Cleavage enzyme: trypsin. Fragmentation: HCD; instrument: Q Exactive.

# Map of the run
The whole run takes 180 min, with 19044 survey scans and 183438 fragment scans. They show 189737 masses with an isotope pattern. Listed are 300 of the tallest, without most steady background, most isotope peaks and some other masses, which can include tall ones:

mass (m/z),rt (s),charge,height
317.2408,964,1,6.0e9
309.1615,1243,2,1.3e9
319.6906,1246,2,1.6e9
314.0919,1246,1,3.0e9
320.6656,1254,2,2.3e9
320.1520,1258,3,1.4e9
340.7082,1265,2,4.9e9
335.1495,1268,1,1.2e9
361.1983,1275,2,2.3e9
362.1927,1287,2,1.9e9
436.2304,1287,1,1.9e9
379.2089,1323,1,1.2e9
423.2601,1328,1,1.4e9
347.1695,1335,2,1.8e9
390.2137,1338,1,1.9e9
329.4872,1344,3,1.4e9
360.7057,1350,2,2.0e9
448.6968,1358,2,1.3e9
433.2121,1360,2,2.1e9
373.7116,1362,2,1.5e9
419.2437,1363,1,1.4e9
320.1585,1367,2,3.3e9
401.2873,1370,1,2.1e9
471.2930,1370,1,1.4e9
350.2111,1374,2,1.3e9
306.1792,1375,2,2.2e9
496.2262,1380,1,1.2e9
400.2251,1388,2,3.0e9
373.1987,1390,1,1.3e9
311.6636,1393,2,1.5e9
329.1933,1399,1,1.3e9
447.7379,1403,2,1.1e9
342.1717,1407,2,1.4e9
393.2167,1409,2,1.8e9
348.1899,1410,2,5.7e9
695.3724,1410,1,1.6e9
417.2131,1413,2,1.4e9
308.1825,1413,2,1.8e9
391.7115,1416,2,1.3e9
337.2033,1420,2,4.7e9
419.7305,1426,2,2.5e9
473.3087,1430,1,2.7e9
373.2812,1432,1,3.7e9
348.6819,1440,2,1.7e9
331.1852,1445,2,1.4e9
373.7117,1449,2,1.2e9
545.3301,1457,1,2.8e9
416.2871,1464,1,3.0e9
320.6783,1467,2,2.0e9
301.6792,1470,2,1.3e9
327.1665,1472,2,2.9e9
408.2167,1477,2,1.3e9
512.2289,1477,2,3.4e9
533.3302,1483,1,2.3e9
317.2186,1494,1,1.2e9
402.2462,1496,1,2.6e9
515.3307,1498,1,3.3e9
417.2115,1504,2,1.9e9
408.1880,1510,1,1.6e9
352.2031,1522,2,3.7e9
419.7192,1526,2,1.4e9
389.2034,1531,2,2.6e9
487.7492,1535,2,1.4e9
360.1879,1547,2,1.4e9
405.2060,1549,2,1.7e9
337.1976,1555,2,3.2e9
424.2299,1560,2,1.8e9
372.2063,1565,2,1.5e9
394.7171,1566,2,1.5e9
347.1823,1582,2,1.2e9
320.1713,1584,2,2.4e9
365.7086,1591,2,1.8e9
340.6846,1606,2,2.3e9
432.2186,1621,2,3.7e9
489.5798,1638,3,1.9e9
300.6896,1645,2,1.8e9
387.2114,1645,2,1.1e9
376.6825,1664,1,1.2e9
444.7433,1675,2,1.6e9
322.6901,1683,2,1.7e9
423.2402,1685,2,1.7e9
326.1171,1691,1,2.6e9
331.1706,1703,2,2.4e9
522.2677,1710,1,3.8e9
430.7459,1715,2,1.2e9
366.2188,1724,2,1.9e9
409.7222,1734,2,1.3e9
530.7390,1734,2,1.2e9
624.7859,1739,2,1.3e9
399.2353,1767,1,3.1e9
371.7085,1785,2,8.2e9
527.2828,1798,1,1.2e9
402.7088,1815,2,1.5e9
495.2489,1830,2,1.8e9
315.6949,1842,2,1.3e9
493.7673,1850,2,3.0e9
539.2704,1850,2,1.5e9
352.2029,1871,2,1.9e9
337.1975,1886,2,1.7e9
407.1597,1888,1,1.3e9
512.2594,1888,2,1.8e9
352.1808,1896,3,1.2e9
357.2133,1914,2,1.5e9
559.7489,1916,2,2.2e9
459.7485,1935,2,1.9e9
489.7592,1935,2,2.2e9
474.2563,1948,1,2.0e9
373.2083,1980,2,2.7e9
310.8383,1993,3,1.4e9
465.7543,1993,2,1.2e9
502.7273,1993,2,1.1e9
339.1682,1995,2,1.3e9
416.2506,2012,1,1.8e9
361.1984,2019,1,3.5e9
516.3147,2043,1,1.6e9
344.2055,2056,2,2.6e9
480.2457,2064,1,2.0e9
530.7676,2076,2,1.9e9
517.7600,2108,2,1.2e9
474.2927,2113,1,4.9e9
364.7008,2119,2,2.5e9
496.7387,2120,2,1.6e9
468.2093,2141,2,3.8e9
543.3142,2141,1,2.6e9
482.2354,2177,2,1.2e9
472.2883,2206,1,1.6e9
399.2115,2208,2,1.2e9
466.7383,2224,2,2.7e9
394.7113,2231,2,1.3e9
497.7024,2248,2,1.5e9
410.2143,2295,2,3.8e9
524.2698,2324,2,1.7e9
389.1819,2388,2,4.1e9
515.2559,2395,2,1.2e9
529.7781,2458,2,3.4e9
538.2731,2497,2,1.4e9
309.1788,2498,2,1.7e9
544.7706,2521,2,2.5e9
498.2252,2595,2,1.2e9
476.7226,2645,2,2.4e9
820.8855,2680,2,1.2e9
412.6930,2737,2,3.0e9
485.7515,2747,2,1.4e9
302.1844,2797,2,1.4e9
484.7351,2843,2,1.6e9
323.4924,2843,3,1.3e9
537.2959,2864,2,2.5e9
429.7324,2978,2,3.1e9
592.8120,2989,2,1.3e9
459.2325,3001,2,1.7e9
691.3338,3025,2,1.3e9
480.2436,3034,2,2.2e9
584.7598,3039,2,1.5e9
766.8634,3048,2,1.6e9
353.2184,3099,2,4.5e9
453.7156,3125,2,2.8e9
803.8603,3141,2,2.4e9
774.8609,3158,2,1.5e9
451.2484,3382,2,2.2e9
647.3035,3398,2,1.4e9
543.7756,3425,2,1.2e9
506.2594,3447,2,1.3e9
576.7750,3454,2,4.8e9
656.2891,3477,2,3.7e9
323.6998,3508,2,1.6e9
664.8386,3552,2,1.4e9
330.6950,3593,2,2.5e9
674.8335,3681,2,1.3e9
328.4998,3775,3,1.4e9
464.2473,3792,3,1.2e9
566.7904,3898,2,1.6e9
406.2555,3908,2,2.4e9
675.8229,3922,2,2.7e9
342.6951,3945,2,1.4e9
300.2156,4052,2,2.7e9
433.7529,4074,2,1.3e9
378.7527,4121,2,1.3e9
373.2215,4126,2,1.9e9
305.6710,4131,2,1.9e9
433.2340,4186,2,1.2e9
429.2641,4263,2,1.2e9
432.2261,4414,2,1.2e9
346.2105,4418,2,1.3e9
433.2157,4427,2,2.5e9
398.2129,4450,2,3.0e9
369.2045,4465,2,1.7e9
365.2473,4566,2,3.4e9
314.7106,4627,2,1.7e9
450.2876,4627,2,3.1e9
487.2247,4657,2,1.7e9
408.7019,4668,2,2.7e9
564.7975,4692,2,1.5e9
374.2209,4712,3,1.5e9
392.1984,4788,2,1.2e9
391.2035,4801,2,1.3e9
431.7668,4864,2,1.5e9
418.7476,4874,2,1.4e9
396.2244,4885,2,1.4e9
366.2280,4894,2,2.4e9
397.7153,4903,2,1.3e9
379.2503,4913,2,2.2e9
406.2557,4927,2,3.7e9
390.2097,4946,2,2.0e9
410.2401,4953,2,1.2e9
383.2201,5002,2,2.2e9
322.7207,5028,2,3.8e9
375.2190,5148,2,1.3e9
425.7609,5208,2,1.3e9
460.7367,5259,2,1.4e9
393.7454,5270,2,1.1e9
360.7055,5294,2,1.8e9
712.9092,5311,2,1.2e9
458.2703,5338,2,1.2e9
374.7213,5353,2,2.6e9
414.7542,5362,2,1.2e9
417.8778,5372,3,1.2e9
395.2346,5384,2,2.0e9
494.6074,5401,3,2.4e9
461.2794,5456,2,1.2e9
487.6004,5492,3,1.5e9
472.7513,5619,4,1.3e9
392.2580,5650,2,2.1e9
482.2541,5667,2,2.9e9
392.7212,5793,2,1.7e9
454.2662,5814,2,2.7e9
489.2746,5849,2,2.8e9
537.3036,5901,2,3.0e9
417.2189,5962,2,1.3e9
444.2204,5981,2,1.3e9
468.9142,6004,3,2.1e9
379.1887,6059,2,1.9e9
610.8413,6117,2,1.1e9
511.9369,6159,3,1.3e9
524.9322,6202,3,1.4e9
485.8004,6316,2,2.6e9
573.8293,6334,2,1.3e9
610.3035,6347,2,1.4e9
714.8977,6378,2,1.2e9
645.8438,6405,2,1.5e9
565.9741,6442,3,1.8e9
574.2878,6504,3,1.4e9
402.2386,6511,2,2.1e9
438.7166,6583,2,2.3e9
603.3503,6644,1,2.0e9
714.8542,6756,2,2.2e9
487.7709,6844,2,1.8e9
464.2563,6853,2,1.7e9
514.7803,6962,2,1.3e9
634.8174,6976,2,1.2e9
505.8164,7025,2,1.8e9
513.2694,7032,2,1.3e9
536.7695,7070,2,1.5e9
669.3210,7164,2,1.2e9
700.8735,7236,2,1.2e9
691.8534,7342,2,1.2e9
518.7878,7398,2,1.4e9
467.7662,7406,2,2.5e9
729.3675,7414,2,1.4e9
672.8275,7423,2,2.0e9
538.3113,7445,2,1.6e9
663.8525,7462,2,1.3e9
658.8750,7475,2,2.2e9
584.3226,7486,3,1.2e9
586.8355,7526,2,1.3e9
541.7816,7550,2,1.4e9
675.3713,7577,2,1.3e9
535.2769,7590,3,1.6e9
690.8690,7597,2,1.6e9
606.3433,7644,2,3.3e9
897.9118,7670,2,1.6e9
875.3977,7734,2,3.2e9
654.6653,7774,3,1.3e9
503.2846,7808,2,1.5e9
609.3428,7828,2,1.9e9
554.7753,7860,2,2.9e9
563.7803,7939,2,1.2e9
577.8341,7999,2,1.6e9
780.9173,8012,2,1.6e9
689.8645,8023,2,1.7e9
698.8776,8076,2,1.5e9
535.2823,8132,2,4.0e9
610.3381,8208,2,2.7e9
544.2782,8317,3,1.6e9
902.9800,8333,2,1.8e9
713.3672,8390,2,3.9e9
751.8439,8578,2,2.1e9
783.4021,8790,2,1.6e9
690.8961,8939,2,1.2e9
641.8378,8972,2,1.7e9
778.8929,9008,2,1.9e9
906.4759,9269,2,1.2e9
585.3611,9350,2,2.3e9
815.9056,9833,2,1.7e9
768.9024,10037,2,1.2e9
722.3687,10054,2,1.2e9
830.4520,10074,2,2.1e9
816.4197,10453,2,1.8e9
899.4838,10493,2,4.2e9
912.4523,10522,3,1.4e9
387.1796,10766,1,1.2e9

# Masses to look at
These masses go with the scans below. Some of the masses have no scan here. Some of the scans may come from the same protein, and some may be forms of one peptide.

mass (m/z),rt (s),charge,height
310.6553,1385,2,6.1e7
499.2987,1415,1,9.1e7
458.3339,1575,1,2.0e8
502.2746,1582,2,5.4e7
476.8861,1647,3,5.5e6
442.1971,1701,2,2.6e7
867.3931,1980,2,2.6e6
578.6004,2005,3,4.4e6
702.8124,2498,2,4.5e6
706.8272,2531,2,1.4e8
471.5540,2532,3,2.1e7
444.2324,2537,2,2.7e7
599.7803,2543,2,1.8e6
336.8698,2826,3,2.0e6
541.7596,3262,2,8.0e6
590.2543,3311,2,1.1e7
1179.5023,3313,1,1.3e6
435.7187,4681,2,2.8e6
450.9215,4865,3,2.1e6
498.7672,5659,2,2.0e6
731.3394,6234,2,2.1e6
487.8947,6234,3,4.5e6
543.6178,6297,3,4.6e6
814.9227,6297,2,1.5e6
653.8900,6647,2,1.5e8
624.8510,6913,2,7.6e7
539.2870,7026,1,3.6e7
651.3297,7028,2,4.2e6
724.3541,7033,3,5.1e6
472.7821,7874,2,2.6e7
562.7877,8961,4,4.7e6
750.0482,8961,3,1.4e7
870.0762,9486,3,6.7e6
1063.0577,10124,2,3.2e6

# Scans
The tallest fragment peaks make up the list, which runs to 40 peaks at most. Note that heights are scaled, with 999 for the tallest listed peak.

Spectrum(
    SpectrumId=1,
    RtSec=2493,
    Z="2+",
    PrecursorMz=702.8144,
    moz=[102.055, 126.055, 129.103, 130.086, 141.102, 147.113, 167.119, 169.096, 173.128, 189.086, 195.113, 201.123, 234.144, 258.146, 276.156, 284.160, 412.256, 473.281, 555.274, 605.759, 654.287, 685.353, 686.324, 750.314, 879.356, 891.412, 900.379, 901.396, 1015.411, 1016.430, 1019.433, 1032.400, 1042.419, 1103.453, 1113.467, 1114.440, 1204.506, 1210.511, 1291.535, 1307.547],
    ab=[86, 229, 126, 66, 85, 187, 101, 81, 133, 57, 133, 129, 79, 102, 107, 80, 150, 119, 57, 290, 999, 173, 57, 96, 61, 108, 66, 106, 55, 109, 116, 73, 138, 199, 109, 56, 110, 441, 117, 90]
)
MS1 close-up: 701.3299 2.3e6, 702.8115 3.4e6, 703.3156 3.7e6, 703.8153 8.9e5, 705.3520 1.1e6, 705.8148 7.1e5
Identified fragments: 147.113 = y(1) +K, 276.156 = y(2) +E, 750.314 = y(6), 879.356 = y(7) +E, 1042.419 = y(8) +Y, 1113.467 = y(9) +A, 1210.511 = y(10) +P, 605.759 = y(10)++, 654.287 = y(11)++ +P, 195.113 = b(2) +PP, 129.103 = y(1)-H2O, 130.086 = y(1)-NH3, 258.146 = y(2)-H2O, 167.119 = a(2), 141.102 = internal PA-CO, 169.096 = internal PA, 102.055 = Imm-E
Best candidate: PPPAYESEEEEK, firm, 99%

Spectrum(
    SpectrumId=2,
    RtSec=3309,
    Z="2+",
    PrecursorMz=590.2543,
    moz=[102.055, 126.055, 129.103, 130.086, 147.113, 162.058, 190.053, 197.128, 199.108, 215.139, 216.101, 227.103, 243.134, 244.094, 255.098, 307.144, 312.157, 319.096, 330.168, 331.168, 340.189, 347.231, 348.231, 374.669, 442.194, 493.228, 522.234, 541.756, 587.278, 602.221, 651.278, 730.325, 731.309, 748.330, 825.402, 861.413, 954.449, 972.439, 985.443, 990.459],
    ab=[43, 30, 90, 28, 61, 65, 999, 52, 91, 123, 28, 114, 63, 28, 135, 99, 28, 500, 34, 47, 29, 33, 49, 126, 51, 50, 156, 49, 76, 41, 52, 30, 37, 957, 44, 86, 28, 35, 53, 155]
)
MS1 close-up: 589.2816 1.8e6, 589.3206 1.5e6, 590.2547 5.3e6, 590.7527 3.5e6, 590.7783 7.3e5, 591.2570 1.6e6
Identified fragments: 147.113 = y(1) +K, 307.144 = y(2) +C[+57.0215], 522.234 = y(4) +SQ, 651.278 = y(5) +E, 748.330 = y(6) +P, 374.669 = y(6)++, 861.413 = y(7) +L, 990.459 = y(8) +E, 190.053 = b(1) +[+42.0106]-M[+15.9949], 319.096 = b(2) +E, 129.103 = y(1)-H2O, 130.086 = y(1)-NH3, 730.325 = y(6)-H2O, 731.309 = y(6)-NH3, 972.439 = y(8)-H2O, 255.098 = b(2)-CH4SO, 162.058 = a(1), 199.108 = internal PE-CO, 215.139 = internal EL-CO, 227.103 = internal PE, 243.134 = internal EL, 340.189 = internal ELP, 442.194 = internal PESQ, 602.221 = internal PESQC[+57.0215], 102.055 = Imm-E
Best candidate: [+42.0106]-M[+15.9949]ELPESQC[+57.0215]K, firm, 99%

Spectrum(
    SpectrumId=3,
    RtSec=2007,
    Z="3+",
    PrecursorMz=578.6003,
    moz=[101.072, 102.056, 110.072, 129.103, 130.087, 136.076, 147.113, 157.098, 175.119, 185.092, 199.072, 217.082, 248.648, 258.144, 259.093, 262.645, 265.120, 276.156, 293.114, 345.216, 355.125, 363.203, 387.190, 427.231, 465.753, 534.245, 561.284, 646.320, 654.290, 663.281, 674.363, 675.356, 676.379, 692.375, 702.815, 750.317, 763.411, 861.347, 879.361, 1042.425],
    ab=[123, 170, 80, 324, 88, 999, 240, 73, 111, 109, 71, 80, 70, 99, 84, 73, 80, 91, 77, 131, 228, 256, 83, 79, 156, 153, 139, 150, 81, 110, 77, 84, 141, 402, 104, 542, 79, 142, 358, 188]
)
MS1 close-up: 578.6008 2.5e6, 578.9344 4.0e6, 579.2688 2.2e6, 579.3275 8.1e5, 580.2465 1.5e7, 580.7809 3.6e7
Compared with scan 1, the neutral mass is about 329.16 Da heavier. Recurring here: that scan's y(1), y(2), y(6), y(7), y(8) and y(11)++.
Identified fragments: 147.113 = y(1) +K, 276.156 = y(2) +E, 534.245 = y(4) +EE, 663.281 = y(5) +E, 750.317 = y(6) +S, 879.361 = y(7) +E, 1042.425 = y(8) +Y, 654.290 = y(11)++ +PPA, 702.815 = y(12)++ +P, 427.231 = b(4), 262.645 = b(5)++ +P, 692.375 = b(7) +PA, 129.103 = y(1)-H2O, 130.087 = y(1)-NH3, 258.144 = y(2)-H2O, 387.190 = y(3)-H2O, 861.347 = y(7)-H2O, 674.363 = b(7)-H2O, 199.072 = internal ES-H2O, 217.082 = internal ES, 259.093 = internal EE, 265.120 = internal YE-CO, 293.114 = internal YE, 363.203 = internal PPPA, 102.056 = Imm-E, 136.076 = Imm-Y
Best candidate: NSKPPPAYESEEEEK, firm, 99%

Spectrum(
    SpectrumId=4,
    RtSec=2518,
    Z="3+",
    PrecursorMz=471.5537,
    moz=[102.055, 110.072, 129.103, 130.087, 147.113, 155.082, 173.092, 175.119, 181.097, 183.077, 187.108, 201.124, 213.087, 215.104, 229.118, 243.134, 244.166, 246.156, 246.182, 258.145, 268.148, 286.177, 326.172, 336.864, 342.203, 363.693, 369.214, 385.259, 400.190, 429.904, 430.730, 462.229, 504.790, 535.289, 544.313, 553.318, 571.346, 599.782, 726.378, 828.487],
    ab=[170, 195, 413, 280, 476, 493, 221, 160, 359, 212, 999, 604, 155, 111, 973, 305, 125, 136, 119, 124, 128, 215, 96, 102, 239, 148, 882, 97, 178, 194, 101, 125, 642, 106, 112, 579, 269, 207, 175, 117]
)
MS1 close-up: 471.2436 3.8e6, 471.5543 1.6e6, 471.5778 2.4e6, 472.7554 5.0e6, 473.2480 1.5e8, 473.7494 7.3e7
Identified fragments: 147.113 = y(1) +K, 599.782 = y(10)++, 400.190 = y(10)+++, 215.104 = b(2) +DV, 129.103 = y(1)-H2O, 130.087 = y(1)-NH3, 258.145 = y(2)-H2O, 187.108 = a(2), 102.055 = Imm-E, 110.072 = Imm-H
Best candidate: DVPDSQQHMVEK, tentative, 60%

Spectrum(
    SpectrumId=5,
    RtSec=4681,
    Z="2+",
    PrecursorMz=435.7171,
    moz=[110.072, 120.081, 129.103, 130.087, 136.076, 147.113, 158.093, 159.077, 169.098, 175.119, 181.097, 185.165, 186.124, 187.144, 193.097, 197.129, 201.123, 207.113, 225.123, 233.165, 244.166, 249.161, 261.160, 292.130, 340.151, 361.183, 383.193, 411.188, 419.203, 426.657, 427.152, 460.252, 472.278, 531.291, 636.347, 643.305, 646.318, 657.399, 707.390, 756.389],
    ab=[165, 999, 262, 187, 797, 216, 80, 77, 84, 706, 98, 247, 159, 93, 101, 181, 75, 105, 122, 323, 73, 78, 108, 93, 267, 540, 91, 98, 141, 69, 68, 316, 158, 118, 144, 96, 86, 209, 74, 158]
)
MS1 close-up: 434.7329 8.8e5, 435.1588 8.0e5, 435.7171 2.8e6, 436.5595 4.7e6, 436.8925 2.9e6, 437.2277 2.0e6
Identified fragments: 175.119 = y(1) +R, 361.183 = y(3) +AD, 460.252 = y(4) +V, 531.291 = y(5) +A, 646.318 = y(6) +D, 225.123 = b(2) +[-17.0265]-QL, 340.151 = b(3) +D, 411.188 = b(4) +A, 158.093 = y(1)-NH3, 207.113 = b(2)-H2O, 197.129 = a(2), 383.193 = a(4)
Best candidate: [-17.0265]-QLDAVADR, fair, 70%

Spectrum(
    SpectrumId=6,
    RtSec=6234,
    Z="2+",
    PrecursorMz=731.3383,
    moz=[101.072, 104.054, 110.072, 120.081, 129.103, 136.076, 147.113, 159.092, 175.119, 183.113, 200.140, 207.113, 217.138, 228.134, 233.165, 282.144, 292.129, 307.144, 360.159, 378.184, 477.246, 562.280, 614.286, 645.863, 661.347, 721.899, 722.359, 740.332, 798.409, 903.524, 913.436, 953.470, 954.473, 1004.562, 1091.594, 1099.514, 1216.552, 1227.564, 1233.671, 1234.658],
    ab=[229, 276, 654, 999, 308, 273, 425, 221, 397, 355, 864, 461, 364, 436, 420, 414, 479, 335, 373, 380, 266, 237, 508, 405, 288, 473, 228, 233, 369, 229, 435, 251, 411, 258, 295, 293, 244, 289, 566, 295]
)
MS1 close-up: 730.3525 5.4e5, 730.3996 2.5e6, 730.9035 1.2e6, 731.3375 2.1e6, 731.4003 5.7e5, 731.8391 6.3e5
Identified fragments: 175.119 = y(1) +R, 562.280 = y(4) +C[+57.0215]NL, 661.347 = y(5) +V, 798.409 = y(6) +H, 913.436 = y(7) +D, 1099.514 = y(8) +W, 1227.564 = y(10) +GA, 614.286 = y(10)++, 292.129 = b(3) +SFG, 207.113 = a(2), 110.072 = Imm-H, 120.081 = Imm-F, 159.092 = Imm-W
Best candidate: SFGAWDHVC[+57.0215]NLR, firm, 99%

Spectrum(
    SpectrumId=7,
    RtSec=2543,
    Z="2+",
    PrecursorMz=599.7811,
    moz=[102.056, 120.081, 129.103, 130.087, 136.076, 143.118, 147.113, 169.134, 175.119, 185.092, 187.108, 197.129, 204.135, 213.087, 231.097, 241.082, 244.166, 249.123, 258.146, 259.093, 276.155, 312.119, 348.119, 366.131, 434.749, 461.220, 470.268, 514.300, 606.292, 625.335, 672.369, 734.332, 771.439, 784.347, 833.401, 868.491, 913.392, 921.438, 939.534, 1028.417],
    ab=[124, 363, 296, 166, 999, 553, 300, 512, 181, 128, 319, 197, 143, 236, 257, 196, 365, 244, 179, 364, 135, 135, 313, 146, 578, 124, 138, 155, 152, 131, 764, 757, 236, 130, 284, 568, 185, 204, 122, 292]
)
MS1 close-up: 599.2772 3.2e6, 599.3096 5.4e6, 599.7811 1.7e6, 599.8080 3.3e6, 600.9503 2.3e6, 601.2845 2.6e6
Identified fragments: 147.113 = y(1) +K, 276.155 = y(2) +E, 213.087 = b(2) +PD, 129.103 = y(1)-H2O, 130.087 = y(1)-NH3, 258.146 = y(2)-H2O, 185.092 = a(2), 102.056 = Imm-E
Best candidate: PDSQQHMVEK, tentative, 45%

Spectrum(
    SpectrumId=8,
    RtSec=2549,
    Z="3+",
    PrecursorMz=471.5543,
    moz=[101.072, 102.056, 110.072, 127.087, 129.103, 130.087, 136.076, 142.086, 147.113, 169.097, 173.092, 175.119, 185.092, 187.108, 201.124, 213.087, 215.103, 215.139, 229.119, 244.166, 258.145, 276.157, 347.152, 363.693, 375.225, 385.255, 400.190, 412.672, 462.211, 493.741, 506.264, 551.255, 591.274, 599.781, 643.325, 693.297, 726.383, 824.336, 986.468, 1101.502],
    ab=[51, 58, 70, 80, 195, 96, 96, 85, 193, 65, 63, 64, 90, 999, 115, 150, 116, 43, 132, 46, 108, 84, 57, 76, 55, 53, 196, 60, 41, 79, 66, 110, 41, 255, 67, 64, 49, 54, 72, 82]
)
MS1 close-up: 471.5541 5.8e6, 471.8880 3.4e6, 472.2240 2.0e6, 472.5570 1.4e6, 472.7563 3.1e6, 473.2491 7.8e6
Identified fragments: 147.113 = y(1) +K, 276.157 = y(2) +E, 375.225 = y(3) +V, 506.264 = y(4) +M, 643.325 = y(5) +H, 986.468 = y(8) +SQQ, 493.741 = y(8)++, 1101.502 = y(9) +D, 551.255 = y(9)++, 599.781 = y(10)++ +P, 400.190 = y(10)+++, 215.103 = b(2) +DV, 129.103 = y(1)-H2O, 130.087 = y(1)-NH3, 258.145 = y(2)-H2O, 591.274 = y(10)-NH3++, 187.108 = a(2), 185.092 = internal PD-CO, 201.124 = internal VE-CO, 213.087 = internal PD, 229.119 = internal VE, 693.297 = internal PDSQQH, 101.072 = Imm-Q, 102.056 = Imm-E, 110.072 = Imm-H
Best candidate: DVPDSQQHMVEK, firm, 99%

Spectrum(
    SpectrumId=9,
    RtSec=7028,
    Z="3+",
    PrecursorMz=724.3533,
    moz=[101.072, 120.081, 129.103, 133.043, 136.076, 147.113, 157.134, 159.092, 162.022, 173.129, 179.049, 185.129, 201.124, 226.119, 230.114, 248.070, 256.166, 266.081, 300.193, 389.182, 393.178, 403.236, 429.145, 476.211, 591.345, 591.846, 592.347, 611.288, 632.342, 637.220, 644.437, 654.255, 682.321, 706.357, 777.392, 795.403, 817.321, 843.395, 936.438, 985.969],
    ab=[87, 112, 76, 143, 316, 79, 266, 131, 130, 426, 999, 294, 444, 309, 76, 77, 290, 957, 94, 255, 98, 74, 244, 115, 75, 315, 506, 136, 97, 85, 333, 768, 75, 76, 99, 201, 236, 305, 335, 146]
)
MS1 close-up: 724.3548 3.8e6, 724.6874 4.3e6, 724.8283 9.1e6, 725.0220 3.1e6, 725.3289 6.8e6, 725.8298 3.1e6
Identified fragments: 147.113 = y(1) +K, 393.178 = y(3) +MD, 843.395 = y(15)++, 936.438 = y(16)++ +W, 985.969 = y(17)++ +V, 201.124 = b(2) +SL, 300.193 = b(3) +V, 129.103 = y(1)-H2O, 173.129 = a(2), 159.092 = Imm-W
Best candidate: SLVWSTSHEHASELLTMDK, good, 90%

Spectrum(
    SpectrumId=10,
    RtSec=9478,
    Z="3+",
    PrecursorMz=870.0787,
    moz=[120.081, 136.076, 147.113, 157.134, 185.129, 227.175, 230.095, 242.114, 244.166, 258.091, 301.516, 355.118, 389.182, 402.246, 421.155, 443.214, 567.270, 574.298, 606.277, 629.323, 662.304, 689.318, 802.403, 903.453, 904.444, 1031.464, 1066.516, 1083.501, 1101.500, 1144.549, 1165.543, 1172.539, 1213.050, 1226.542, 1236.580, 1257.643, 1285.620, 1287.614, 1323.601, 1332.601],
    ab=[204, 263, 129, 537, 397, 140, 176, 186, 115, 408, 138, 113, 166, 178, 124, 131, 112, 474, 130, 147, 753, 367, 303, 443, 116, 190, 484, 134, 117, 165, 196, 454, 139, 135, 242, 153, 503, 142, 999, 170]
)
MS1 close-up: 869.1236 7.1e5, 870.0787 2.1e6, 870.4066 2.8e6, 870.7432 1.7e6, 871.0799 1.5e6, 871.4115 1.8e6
Identified fragments: 402.246 = y(3) +NIR, 574.298 = y(5) +GD, 689.318 = y(6) +D, 802.403 = y(7) +L, 903.453 = y(8) +T, 1066.516 = y(9) +Y, 1226.542 = y(10) +C[+57.0215], 1323.601 = y(11) +P, 662.304 = y(11)++, 1083.501 = y(18)++, 185.129 = b(2) +AL, 443.214 = b(4) +EE, 606.277 = b(5) +Y, 1172.539 = b(10), 1285.620 = b(11) +I, 157.134 = a(2), 1144.549 = a(10), 230.095 = internal PC[+57.0215]-CO, 258.091 = internal PC[+57.0215], 355.118 = internal C[+57.0215]HG, 421.155 = internal PC[+57.0215]Y, 136.076 = Imm-Y
Best candidate: ALEEYLVC[+57.0215]HGIPC[+57.0215]YTLDGDNIR, firm, 99%

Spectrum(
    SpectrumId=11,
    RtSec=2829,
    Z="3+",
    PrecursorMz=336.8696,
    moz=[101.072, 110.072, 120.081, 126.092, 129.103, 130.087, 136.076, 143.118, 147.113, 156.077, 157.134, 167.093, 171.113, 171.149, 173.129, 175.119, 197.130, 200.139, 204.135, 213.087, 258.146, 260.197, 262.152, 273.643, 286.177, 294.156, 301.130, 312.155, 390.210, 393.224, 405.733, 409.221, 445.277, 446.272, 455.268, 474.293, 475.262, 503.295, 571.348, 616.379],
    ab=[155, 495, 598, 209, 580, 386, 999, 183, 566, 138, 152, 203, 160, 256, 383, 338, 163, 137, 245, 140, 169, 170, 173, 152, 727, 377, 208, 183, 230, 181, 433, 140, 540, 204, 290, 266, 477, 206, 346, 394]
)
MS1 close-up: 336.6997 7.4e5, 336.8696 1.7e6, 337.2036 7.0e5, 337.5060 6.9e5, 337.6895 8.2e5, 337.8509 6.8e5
Identified fragments: 175.119 = y(1) +R, 262.152 = y(2) +S, 390.210 = y(3) +Q, 503.295 = y(4) +I, 616.379 = y(5) +I, 405.733 = y(6)++ +H[+57.0215], 455.268 = y(7)++ +V, 393.224 = b(3) +VVH[+57.0215], 171.149 = a(2), 101.072 = Imm-Q, 110.072 = Imm-H
Best candidate: VVH[+57.0215]IIQSR, good, 90%

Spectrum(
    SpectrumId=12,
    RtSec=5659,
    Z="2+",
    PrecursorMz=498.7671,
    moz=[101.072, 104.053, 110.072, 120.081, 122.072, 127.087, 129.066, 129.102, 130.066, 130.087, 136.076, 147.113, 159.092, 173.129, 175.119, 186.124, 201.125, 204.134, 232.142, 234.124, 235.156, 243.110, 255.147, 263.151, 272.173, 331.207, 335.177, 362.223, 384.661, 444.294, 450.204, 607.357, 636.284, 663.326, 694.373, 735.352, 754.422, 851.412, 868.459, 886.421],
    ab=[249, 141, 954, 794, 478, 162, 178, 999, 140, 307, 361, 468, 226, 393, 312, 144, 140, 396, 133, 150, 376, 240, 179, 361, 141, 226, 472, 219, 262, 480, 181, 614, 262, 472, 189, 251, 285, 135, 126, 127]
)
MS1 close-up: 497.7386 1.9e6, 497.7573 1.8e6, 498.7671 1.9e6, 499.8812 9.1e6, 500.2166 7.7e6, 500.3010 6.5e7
Identified fragments: 175.119 = y(1) +R, 232.142 = y(2) +G, 331.207 = y(3) +V, 444.294 = y(4) +I, 607.357 = y(5) +Y, 754.422 = y(6) +F, 868.459 = y(7) +N, 129.066 = b(2) +GA, 243.110 = b(3) +N, 101.072 = a(2), 120.081 = Imm-F, 136.076 = Imm-Y
Best candidate: GANFYIVGR, firm, 99%

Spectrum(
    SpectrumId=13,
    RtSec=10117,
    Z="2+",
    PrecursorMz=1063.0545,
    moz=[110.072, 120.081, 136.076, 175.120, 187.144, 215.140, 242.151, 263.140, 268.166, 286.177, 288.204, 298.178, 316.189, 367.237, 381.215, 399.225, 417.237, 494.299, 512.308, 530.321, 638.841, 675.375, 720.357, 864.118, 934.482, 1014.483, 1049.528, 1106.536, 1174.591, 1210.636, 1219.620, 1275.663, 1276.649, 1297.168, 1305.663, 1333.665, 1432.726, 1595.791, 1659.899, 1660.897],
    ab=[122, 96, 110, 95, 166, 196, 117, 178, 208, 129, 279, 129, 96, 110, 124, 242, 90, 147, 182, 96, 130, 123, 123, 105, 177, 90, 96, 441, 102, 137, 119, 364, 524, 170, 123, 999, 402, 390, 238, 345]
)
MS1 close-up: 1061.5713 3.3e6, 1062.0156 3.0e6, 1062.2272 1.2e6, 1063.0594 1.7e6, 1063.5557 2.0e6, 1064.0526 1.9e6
Identified fragments: 175.120 = y(1) +R, 288.204 = y(2) +L, 720.357 = y(6), 934.482 = y(8) +TI, 1049.528 = y(9) +D, 1106.536 = y(10) +G, 1219.620 = y(11) +L, 1276.649 = y(12) +G, 1333.665 = y(13) +G, 1432.726 = y(14) +V, 1595.791 = y(15) +Y, 215.140 = b(2) +TI, 316.189 = b(3) +T, 417.237 = b(4) +T, 530.321 = b(5) +L, 298.178 = b(3)-H2O, 399.225 = b(4)-H2O, 512.308 = b(5)-H2O, 675.375 = b(6)-H2O, 187.144 = a(2), 263.140 = internal YV, 136.076 = Imm-Y
Best candidate: TITTLYVGGLGDTITESDLR, firm, 99%

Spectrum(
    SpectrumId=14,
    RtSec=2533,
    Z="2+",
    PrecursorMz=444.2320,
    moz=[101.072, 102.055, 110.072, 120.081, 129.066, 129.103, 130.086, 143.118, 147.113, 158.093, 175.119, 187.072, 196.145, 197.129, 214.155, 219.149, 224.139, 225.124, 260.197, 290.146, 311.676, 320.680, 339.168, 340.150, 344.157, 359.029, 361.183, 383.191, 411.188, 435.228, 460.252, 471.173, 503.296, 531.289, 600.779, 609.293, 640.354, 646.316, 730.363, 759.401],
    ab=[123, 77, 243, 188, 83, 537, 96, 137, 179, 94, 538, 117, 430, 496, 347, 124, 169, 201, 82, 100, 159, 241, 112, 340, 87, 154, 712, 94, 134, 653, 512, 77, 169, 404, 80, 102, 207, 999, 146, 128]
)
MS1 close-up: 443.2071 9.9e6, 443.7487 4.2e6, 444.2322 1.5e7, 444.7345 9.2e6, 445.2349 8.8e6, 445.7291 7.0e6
Identified fragments: 175.119 = y(1) +R, 290.146 = y(2) +D, 361.183 = y(3) +A, 460.252 = y(4) +V, 531.289 = y(5) +A, 646.316 = y(6) +D, 759.401 = y(7) +L, 158.093 = y(1)-NH3, 344.157 = y(3)-NH3, 224.139 = b(2)-H2O, 225.124 = b(2)-NH3, 339.168 = b(3)-H2O, 340.150 = b(3)-NH3, 411.188 = b(4)-NH3, 101.072 = a(1), 214.155 = a(2), 435.228 = precursor-H2O++, 187.072 = internal DA
Best candidate: QLDAVADR, firm, 99%

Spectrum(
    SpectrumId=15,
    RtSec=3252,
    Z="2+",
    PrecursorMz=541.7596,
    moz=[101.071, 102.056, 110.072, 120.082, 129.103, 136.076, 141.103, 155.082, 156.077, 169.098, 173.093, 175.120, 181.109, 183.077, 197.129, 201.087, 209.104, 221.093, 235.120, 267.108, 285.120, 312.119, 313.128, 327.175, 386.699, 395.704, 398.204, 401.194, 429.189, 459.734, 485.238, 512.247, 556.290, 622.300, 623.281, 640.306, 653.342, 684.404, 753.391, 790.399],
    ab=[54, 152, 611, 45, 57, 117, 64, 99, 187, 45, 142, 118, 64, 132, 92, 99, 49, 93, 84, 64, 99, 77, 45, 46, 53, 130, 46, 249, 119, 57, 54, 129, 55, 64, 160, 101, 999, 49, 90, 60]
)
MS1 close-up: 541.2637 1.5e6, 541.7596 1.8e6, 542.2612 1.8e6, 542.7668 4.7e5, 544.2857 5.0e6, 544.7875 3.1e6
Identified fragments: 156.077 = y(1) +H, 285.120 = y(2) +E, 398.204 = y(3) +I, 512.247 = y(4) +N, 640.306 = y(5) +Q, 753.391 = y(6) +I, 201.087 = b(2) +EA, 267.108 = y(2)-H2O, 622.300 = y(5)-H2O, 623.281 = y(5)-NH3, 183.077 = b(2)-H2O, 312.119 = b(3)-H2O, 102.056 = a(1), 173.093 = a(2), 485.238 = internal EIQN, 101.071 = Imm-Q, 110.072 = Imm-H
Best candidate: EAEIQNIEH, firm, 99%

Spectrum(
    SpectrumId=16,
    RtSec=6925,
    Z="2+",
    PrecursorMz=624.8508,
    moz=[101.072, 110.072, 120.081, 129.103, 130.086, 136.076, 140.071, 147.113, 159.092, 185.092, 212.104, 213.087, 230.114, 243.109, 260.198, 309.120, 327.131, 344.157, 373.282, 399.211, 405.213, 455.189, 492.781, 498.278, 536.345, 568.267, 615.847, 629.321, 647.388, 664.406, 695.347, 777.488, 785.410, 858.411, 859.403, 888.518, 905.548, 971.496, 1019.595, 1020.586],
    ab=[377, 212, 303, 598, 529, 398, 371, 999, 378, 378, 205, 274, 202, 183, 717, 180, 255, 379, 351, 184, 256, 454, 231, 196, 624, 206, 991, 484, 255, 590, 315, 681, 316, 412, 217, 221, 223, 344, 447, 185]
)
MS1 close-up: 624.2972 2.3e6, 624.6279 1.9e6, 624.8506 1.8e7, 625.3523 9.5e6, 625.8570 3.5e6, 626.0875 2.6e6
Identified fragments: 147.113 = y(1) +K, 260.198 = y(2) +L, 373.282 = y(3) +L, 536.345 = y(4) +Y, 664.406 = y(5) +Q, 777.488 = y(6) +L, 905.548 = y(7) +Q, 1019.595 = y(8) +N, 230.114 = b(2) +QT, 344.157 = b(3) +N, 129.103 = y(1)-H2O, 130.086 = y(1)-NH3, 888.518 = y(7)-NH3, 212.104 = b(2)-H2O, 213.087 = b(2)-NH3, 327.131 = b(3)-NH3, 455.189 = b(4)-NH3, 695.347 = b(6)-H2O, 858.411 = b(7)-H2O, 859.403 = b(7)-NH3, 971.496 = b(8)-H2O, 101.072 = a(1), 615.847 = precursor-H2O++, 243.109 = internal NQ, 405.213 = internal LQY, 136.076 = Imm-Y
Best candidate: QTNQLQYLLK, firm, 99%

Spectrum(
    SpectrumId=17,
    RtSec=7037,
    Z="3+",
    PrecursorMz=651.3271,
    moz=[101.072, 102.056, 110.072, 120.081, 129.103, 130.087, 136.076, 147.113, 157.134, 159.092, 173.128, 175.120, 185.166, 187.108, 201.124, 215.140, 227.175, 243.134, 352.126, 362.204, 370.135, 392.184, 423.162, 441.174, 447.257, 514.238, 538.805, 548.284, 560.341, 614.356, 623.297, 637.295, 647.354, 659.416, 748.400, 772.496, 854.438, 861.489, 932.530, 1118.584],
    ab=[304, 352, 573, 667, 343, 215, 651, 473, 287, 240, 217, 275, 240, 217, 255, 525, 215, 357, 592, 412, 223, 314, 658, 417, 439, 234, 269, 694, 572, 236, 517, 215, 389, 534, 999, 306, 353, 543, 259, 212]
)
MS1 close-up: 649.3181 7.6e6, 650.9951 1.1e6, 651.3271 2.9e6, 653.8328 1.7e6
Identified fragments: 147.113 = y(1) +K, 447.257 = y(4) +AQT, 560.341 = y(5) +I, 659.416 = y(6) +V, 772.496 = y(7) +I, 201.124 = b(2) +IS, 129.103 = y(1)-H2O, 130.087 = y(1)-NH3, 173.128 = a(2), 101.072 = Imm-Q, 102.056 = Imm-E
Best candidate: ISEMTQ[+0.9840]EETEIVIAQTK picked at isotope +1, tentative, 50%; ISEMTQEETEIVIAQTK picked at isotope +2, tentative, 40%
A deamidated peptide is hard to tell from a heavier isotope of the unmodified one.

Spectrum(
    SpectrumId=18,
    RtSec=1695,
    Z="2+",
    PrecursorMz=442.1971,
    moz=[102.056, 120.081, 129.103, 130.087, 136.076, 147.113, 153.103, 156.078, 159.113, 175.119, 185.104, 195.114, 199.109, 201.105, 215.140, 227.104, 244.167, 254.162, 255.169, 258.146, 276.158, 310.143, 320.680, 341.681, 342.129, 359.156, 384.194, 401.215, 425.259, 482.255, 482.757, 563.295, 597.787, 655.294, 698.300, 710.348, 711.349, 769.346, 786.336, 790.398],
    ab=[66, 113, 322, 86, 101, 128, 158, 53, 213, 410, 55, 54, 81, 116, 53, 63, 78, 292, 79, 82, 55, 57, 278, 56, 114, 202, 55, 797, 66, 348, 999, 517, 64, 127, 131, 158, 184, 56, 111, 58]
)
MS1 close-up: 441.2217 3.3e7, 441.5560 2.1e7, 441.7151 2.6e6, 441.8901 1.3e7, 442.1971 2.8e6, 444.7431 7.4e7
Identified fragments: 147.113 = y(1) +K, 276.158 = y(2) +E, 655.294 = y(5) +TYD, 786.336 = y(6) +M, 129.103 = y(1)-H2O, 130.087 = y(1)-NH3, 258.146 = y(2)-H2O, 201.105 = a(2), 102.056 = Imm-E, 136.076 = Imm-Y
Best candidate: PMTYDEK, fair, 70%; PMSYEEK, speculative, 5%
The evidence is split between these peptides.

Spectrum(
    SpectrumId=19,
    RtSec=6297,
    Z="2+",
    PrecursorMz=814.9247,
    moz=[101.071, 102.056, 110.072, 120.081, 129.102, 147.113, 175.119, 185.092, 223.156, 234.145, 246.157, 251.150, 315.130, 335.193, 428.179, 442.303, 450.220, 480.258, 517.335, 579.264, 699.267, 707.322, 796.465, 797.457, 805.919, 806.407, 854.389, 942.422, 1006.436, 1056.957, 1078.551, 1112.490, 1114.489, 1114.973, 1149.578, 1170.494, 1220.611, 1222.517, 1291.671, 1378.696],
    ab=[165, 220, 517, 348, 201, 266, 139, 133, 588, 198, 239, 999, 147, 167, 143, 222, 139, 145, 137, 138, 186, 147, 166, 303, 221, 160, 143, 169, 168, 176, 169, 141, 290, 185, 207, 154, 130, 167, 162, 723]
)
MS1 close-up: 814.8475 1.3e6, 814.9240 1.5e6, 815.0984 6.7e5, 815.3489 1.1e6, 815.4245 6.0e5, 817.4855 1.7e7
Identified fragments: 147.113 = y(1) +K, 517.335 = y(5), 1078.551 = y(10), 1149.578 = y(11) +A, 1220.611 = y(12) +A, 1291.671 = y(13) +A, 1378.696 = y(14) +S, 251.150 = b(2) +HL, 480.258 = b(5) +SAA, 129.102 = y(1)-H2O, 223.156 = a(2), 805.919 = precursor-H2O++, 806.407 = precursor-NH3++, 101.071 = Imm-Q, 110.072 = Imm-H, 120.081 = Imm-F
Best candidate: HLSAAAFNGQDLGSLK, good, 90%

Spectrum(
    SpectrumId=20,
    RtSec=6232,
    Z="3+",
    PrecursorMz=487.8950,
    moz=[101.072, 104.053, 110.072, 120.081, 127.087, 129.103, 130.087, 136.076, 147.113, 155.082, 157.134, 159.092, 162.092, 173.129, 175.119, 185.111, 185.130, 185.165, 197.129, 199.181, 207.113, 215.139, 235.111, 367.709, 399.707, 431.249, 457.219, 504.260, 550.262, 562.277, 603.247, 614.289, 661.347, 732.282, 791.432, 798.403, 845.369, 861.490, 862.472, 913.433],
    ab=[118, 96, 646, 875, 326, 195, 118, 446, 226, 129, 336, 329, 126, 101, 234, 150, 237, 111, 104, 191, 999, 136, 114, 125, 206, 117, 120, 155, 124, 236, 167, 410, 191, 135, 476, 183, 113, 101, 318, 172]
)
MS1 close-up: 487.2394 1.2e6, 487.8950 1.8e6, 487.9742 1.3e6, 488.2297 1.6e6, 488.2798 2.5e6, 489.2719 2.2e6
Same neutral mass as scan 6, at another charge and at about the same time. The peaks in common include that scan's y(1), y(4), y(5), y(6), y(7) and y(10)++.
Identified fragments: 175.119 = y(1) +R, 562.277 = y(4) +C[+57.0215]NL, 661.347 = y(5) +V, 798.403 = y(6) +H, 399.707 = y(6)++, 913.433 = y(7) +D, 457.219 = y(7)++, 550.262 = y(8)++ +W, 614.289 = y(10)++ +GA, 235.111 = b(2) +SF, 207.113 = a(2), 110.072 = Imm-H, 120.081 = Imm-F, 159.092 = Imm-W
Best candidate: SFGAWDHVC[+57.0215]NLR, firm, 99%

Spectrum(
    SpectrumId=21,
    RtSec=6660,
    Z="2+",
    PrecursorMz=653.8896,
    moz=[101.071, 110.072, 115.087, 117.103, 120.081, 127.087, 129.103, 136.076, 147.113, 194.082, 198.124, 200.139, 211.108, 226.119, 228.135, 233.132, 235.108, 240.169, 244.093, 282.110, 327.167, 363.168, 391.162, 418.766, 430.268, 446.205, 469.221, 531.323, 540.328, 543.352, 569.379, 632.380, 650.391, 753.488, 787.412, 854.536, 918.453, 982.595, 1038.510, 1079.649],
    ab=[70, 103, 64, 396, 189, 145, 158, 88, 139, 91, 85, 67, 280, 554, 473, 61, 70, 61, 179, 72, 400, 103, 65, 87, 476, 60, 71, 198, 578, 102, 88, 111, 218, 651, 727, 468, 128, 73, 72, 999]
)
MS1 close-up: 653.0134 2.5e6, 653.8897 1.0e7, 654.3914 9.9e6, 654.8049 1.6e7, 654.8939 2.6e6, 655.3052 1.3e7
Identified fragments: 147.113 = y(1) +K, 430.268 = y(4) +PSV, 543.352 = y(5) +L, 753.488 = y(7) +PL, 854.536 = y(8) +T, 982.595 = y(9) +Q, 1079.649 = y(10) +P, 540.328 = y(10)++, 228.135 = b(2) +VQ, 129.103 = y(1)-H2O, 418.766 = y(8)-H2O++, 531.323 = y(10)-H2O++, 211.108 = b(2)-NH3, 200.139 = a(2), 198.124 = internal QP-CO, 226.119 = internal QP, 327.167 = internal PQT, 650.391 = internal PQTPLL, 101.071 = Imm-Q
Best candidate: VQPQTPLLPSVK, firm, 99%

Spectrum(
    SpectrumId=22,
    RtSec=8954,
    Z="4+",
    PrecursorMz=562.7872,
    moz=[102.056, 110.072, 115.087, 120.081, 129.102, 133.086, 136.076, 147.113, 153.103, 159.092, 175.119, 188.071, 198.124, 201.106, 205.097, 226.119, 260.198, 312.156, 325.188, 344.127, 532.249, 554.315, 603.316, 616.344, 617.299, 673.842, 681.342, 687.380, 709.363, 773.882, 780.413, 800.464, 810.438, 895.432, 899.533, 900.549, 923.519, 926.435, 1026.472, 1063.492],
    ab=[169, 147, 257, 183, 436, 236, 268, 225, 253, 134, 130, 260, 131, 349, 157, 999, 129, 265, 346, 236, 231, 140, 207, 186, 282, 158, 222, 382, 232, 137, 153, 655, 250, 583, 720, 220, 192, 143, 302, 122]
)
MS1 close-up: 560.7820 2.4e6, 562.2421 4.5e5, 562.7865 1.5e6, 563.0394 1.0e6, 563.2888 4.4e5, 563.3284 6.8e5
Identified fragments: 147.113 = y(1) +K, 260.198 = y(2) +I, 926.435 = y(7), 1063.492 = y(8) +H, 532.249 = y(8)++, 617.299 = y(10)++ +GL, 673.842 = y(11)++ +L, 709.363 = y(12)++ +A, 773.882 = y(13)++ +E, 603.316 = b(5), 129.102 = y(1)-H2O, 312.156 = internal PVD, 102.056 = Imm-E, 110.072 = Imm-H, 136.076 = Imm-Y
Best candidate: YKPVDVEALGLHDYC[+57.0215]DIIK, firm, 99%

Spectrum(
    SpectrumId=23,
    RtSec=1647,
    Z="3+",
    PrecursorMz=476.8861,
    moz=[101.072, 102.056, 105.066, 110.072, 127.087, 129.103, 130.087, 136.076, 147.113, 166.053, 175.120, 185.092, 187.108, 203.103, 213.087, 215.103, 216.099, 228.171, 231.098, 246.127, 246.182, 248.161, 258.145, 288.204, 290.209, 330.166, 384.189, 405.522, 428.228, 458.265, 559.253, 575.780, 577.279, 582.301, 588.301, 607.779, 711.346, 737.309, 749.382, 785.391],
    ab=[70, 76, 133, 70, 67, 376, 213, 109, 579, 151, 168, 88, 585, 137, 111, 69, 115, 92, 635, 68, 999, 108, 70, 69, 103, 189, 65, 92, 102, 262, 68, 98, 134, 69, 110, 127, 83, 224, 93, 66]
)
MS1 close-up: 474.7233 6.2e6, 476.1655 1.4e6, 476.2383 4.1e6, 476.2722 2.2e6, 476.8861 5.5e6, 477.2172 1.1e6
Compared with scan 8, the neutral mass is about 16.00 Da heavier. The peaks in common include that scan's b(2) and y(1). Shifted by that mass, divided by the ion's charge: scan 8's y(9)++ to 559.253, y(10)++ to 607.779, y(10)+++ to 405.522.
Identified fragments: 147.113 = y(1) +K, 330.166 = y(5)++, 559.253 = y(9)++, 607.779 = y(10)++ +P, 405.522 = y(10)+++, 215.103 = b(2) +DV, 129.103 = y(1)-H2O, 130.087 = y(1)-NH3, 258.145 = y(2)-H2O, 458.265 = y(4)-CH4SO, 575.780 = y(10)-CH4SO++, 187.108 = a(2), 101.072 = Imm-Q, 102.056 = Imm-E, 110.072 = Imm-H
Best candidate: DVPDSQQHM[+15.9949]VEK, good, 90%

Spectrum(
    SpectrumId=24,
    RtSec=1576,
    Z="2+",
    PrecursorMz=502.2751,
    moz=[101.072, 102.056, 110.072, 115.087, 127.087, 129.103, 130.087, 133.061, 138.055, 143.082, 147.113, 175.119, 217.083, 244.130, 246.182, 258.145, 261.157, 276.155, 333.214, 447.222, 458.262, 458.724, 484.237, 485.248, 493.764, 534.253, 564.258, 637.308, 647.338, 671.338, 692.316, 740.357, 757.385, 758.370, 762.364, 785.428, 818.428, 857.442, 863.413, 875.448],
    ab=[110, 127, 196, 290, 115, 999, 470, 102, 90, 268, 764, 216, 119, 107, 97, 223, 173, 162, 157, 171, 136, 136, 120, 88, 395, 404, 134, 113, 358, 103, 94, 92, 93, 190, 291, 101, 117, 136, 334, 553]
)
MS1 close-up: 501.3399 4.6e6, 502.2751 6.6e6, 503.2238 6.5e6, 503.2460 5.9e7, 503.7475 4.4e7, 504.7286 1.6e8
Identified fragments: 147.113 = y(1) +K, 246.182 = y(2) +V, 333.214 = y(3) +S, 818.428 = y(7), 875.448 = y(8) +G, 671.338 = b(6), 758.370 = b(7) +S, 857.442 = b(8) +V, 129.103 = y(1)-H2O, 130.087 = y(1)-NH3, 740.357 = b(7)-H2O, 493.764 = precursor-NH3++, 102.056 = Imm-E
Best candidate: KGNELESVK, firm, 99%
Apparently also in the isolation window: AATDLSGENK, charge 2, m/z 503.24; its peaks: 143.082 = b(2), 244.130 = b(3), 261.157 = y(2), 447.222 = y(4), 534.253 = y(5), 647.338 = y(6), 762.364 = y(7), 863.413 = y(8)

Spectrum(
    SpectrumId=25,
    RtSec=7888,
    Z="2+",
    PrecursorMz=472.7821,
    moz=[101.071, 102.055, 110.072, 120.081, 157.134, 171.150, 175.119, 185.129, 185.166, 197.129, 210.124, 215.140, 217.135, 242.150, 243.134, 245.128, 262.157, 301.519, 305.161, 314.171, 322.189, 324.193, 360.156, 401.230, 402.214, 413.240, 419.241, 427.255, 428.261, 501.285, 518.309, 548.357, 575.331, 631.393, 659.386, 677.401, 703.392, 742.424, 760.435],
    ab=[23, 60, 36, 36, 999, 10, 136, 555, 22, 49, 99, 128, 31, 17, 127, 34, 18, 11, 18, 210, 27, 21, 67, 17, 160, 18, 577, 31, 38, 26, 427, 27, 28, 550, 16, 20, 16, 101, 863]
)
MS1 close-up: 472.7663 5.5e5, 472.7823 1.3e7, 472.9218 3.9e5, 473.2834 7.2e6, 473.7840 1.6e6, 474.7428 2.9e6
Identified fragments: 175.119 = y(1) +R, 322.189 = y(2) +F, 419.241 = y(3) +P, 518.309 = y(4) +V, 631.393 = y(5) +I, 760.435 = y(6) +E, 185.129 = b(2) +AL, 314.171 = b(3) +E, 427.255 = b(4) +I, 305.161 = y(2)-NH3, 401.230 = y(3)-H2O, 402.214 = y(3)-NH3, 501.285 = y(4)-NH3, 742.424 = y(6)-H2O, 428.261 = y(7)-H2O++, 157.134 = a(2), 197.129 = internal VP, 215.140 = internal LE-CO, 217.135 = internal PF-CO, 243.134 = internal LE, 245.128 = internal PF, 102.055 = Imm-E, 120.081 = Imm-F
Best candidate: ALEIVPFR, firm, 99%

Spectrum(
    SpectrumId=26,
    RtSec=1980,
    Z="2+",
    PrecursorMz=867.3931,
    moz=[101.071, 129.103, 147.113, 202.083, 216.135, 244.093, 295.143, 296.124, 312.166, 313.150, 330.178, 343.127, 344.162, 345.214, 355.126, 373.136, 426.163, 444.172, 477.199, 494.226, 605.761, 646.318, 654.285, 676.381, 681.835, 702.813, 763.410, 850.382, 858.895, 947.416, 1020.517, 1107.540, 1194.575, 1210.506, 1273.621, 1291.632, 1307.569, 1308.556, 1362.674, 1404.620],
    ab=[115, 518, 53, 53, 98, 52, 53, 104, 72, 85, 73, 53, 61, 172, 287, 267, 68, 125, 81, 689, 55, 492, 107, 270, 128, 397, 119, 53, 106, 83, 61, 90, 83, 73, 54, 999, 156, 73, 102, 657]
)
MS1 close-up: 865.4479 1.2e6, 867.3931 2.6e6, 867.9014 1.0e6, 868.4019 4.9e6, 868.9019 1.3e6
The same neutral mass as scan 3, in a different charge state and at about the same time. The peaks in common include scan 3's y(1), y(11)++ and y(12)++.
Identified fragments: 147.113 = y(1) +K, 1210.506 = y(10), 605.761 = y(10)++, 1307.569 = y(11) +P, 654.285 = y(11)++, 1404.620 = y(12) +P, 702.813 = y(12)++, 202.083 = b(2) +NS, 330.178 = b(3) +K, 129.103 = y(1)-H2O, 312.166 = b(3)-H2O, 313.150 = b(3)-NH3
Best candidate: NSKPPPAYESEEEEK, good, 90%

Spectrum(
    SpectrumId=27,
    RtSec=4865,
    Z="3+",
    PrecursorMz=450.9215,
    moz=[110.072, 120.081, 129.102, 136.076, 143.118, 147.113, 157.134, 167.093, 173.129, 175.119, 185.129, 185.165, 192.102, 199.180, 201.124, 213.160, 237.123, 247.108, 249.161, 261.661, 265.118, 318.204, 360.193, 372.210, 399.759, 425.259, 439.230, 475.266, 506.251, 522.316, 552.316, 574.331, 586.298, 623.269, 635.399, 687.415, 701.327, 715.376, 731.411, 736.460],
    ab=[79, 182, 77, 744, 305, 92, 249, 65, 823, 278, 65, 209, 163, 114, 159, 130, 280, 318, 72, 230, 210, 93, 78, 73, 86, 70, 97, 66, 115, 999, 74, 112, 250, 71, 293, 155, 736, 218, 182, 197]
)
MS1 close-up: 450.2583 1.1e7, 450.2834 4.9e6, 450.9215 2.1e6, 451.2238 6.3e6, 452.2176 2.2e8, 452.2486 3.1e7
Identified fragments: 175.119 = y(1) +R, 574.331 = y(5), 506.251 = y(10)++, 199.180 = a(2), 110.072 = Imm-H
Best candidate: LLIGADGHNSVVR, tentative, 60%

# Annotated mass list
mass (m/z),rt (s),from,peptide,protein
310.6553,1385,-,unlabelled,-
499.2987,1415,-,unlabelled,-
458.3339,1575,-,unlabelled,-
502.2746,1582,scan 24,KGNELESVK,prkacbb
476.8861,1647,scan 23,DVPDSQQHM[+15.9949]VEK,BRD4
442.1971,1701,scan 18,PMTYDEK (uncertain),-
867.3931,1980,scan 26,NSKPPPAYESEEEEK,BRD4
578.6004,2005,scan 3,NSKPPPAYESEEEEK,BRD4
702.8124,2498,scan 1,PPPAYESEEEEK,BRD4
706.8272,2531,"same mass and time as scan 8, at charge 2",DVPDSQQHMVEK,BRD4
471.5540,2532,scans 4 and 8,DVPDSQQHMVEK,BRD4
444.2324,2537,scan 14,QLDAVADR,COQ6
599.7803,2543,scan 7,PDSQQHMVEK (only a guess),"BRD4, if the peptide is right"
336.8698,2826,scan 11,VVH[+57.0215]IIQSR,BRD4 (or a close relative)
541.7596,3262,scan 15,EAEIQNIEH,COQ6
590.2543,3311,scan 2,[+42.0106]-M[+15.9949]ELPESQC[+57.0215]K,PAPSS1
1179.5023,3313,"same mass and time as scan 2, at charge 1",[+42.0106]-M[+15.9949]ELPESQC[+57.0215]K,PAPSS1
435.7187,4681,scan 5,[-17.0265]-QLDAVADR (uncertain),"COQ6, if the peptide is right"
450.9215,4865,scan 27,LLIGADGHNSVVR (uncertain),"COQ6, if the peptide is right"
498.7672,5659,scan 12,GANFYIVGR,PAPSS1 (or a close relative)
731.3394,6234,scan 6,SFGAWDHVC[+57.0215]NLR,COQ6
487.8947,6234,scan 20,SFGAWDHVC[+57.0215]NLR,COQ6
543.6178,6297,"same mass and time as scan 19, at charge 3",HLSAAAFNGQDLGSLK,COQ6
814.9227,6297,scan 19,HLSAAAFNGQDLGSLK,COQ6
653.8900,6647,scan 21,VQPQTPLLPSVK,BRD4
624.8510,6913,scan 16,QTNQLQYLLK,BRD4
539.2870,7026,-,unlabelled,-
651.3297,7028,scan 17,ISEMTQ[+0.9840]EETEIVIAQTK picked at isotope +1 (uncertain),BRD4
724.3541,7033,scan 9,SLVWSTSHEHASELLTMDK,COQ6
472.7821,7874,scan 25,ALEIVPFR,PAPSS1
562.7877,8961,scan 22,YKPVDVEALGLHDYC[+57.0215]DIIK,BRD4
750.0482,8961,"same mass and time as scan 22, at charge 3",YKPVDVEALGLHDYC[+57.0215]DIIK,BRD4
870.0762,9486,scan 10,ALEEYLVC[+57.0215]HGIPC[+57.0215]YTLDGDNIR,PAPSS1
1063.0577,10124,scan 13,TITTLYVGGLGDTITESDLR,RBM22

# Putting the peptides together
- Scans 1, 3, 8, 11, 16, 17, 21, 22, 23 and 26: 8 peptides of Bromodomain containing 4 (BRD4, A0A8V0XER3). These scans cover residues 77-86, 179-195, 350-361, 392-410, 609-623, 650-657 and 959-970 of its 1378 residues. 1 of the peptides could also come from a close relative. Scans 4 and 7 may belong here too.
- Scans 2, 10, 12 and 25: 4 peptides of 3'-phosphoadenosine 5'-phosphosulfate synthase 1 (PAPSS1, A0A8V0XTM2). These scans cover residues 1-9, 71-92, 514-522 and 554-561 of its 624 residues. 1 of the peptides could also come from a close relative.
- Scans 6, 9, 14, 15, 19 and 20: 5 peptides of Ubiquinone biosynthesis monooxygenase COQ6, mitochondrial (COQ6, A0A8V0XVQ8). These scans cover residues 98-109, 153-160, 215-223, 266-284 and 390-405 of its 799 residues. Scans 5 and 27 may belong here too.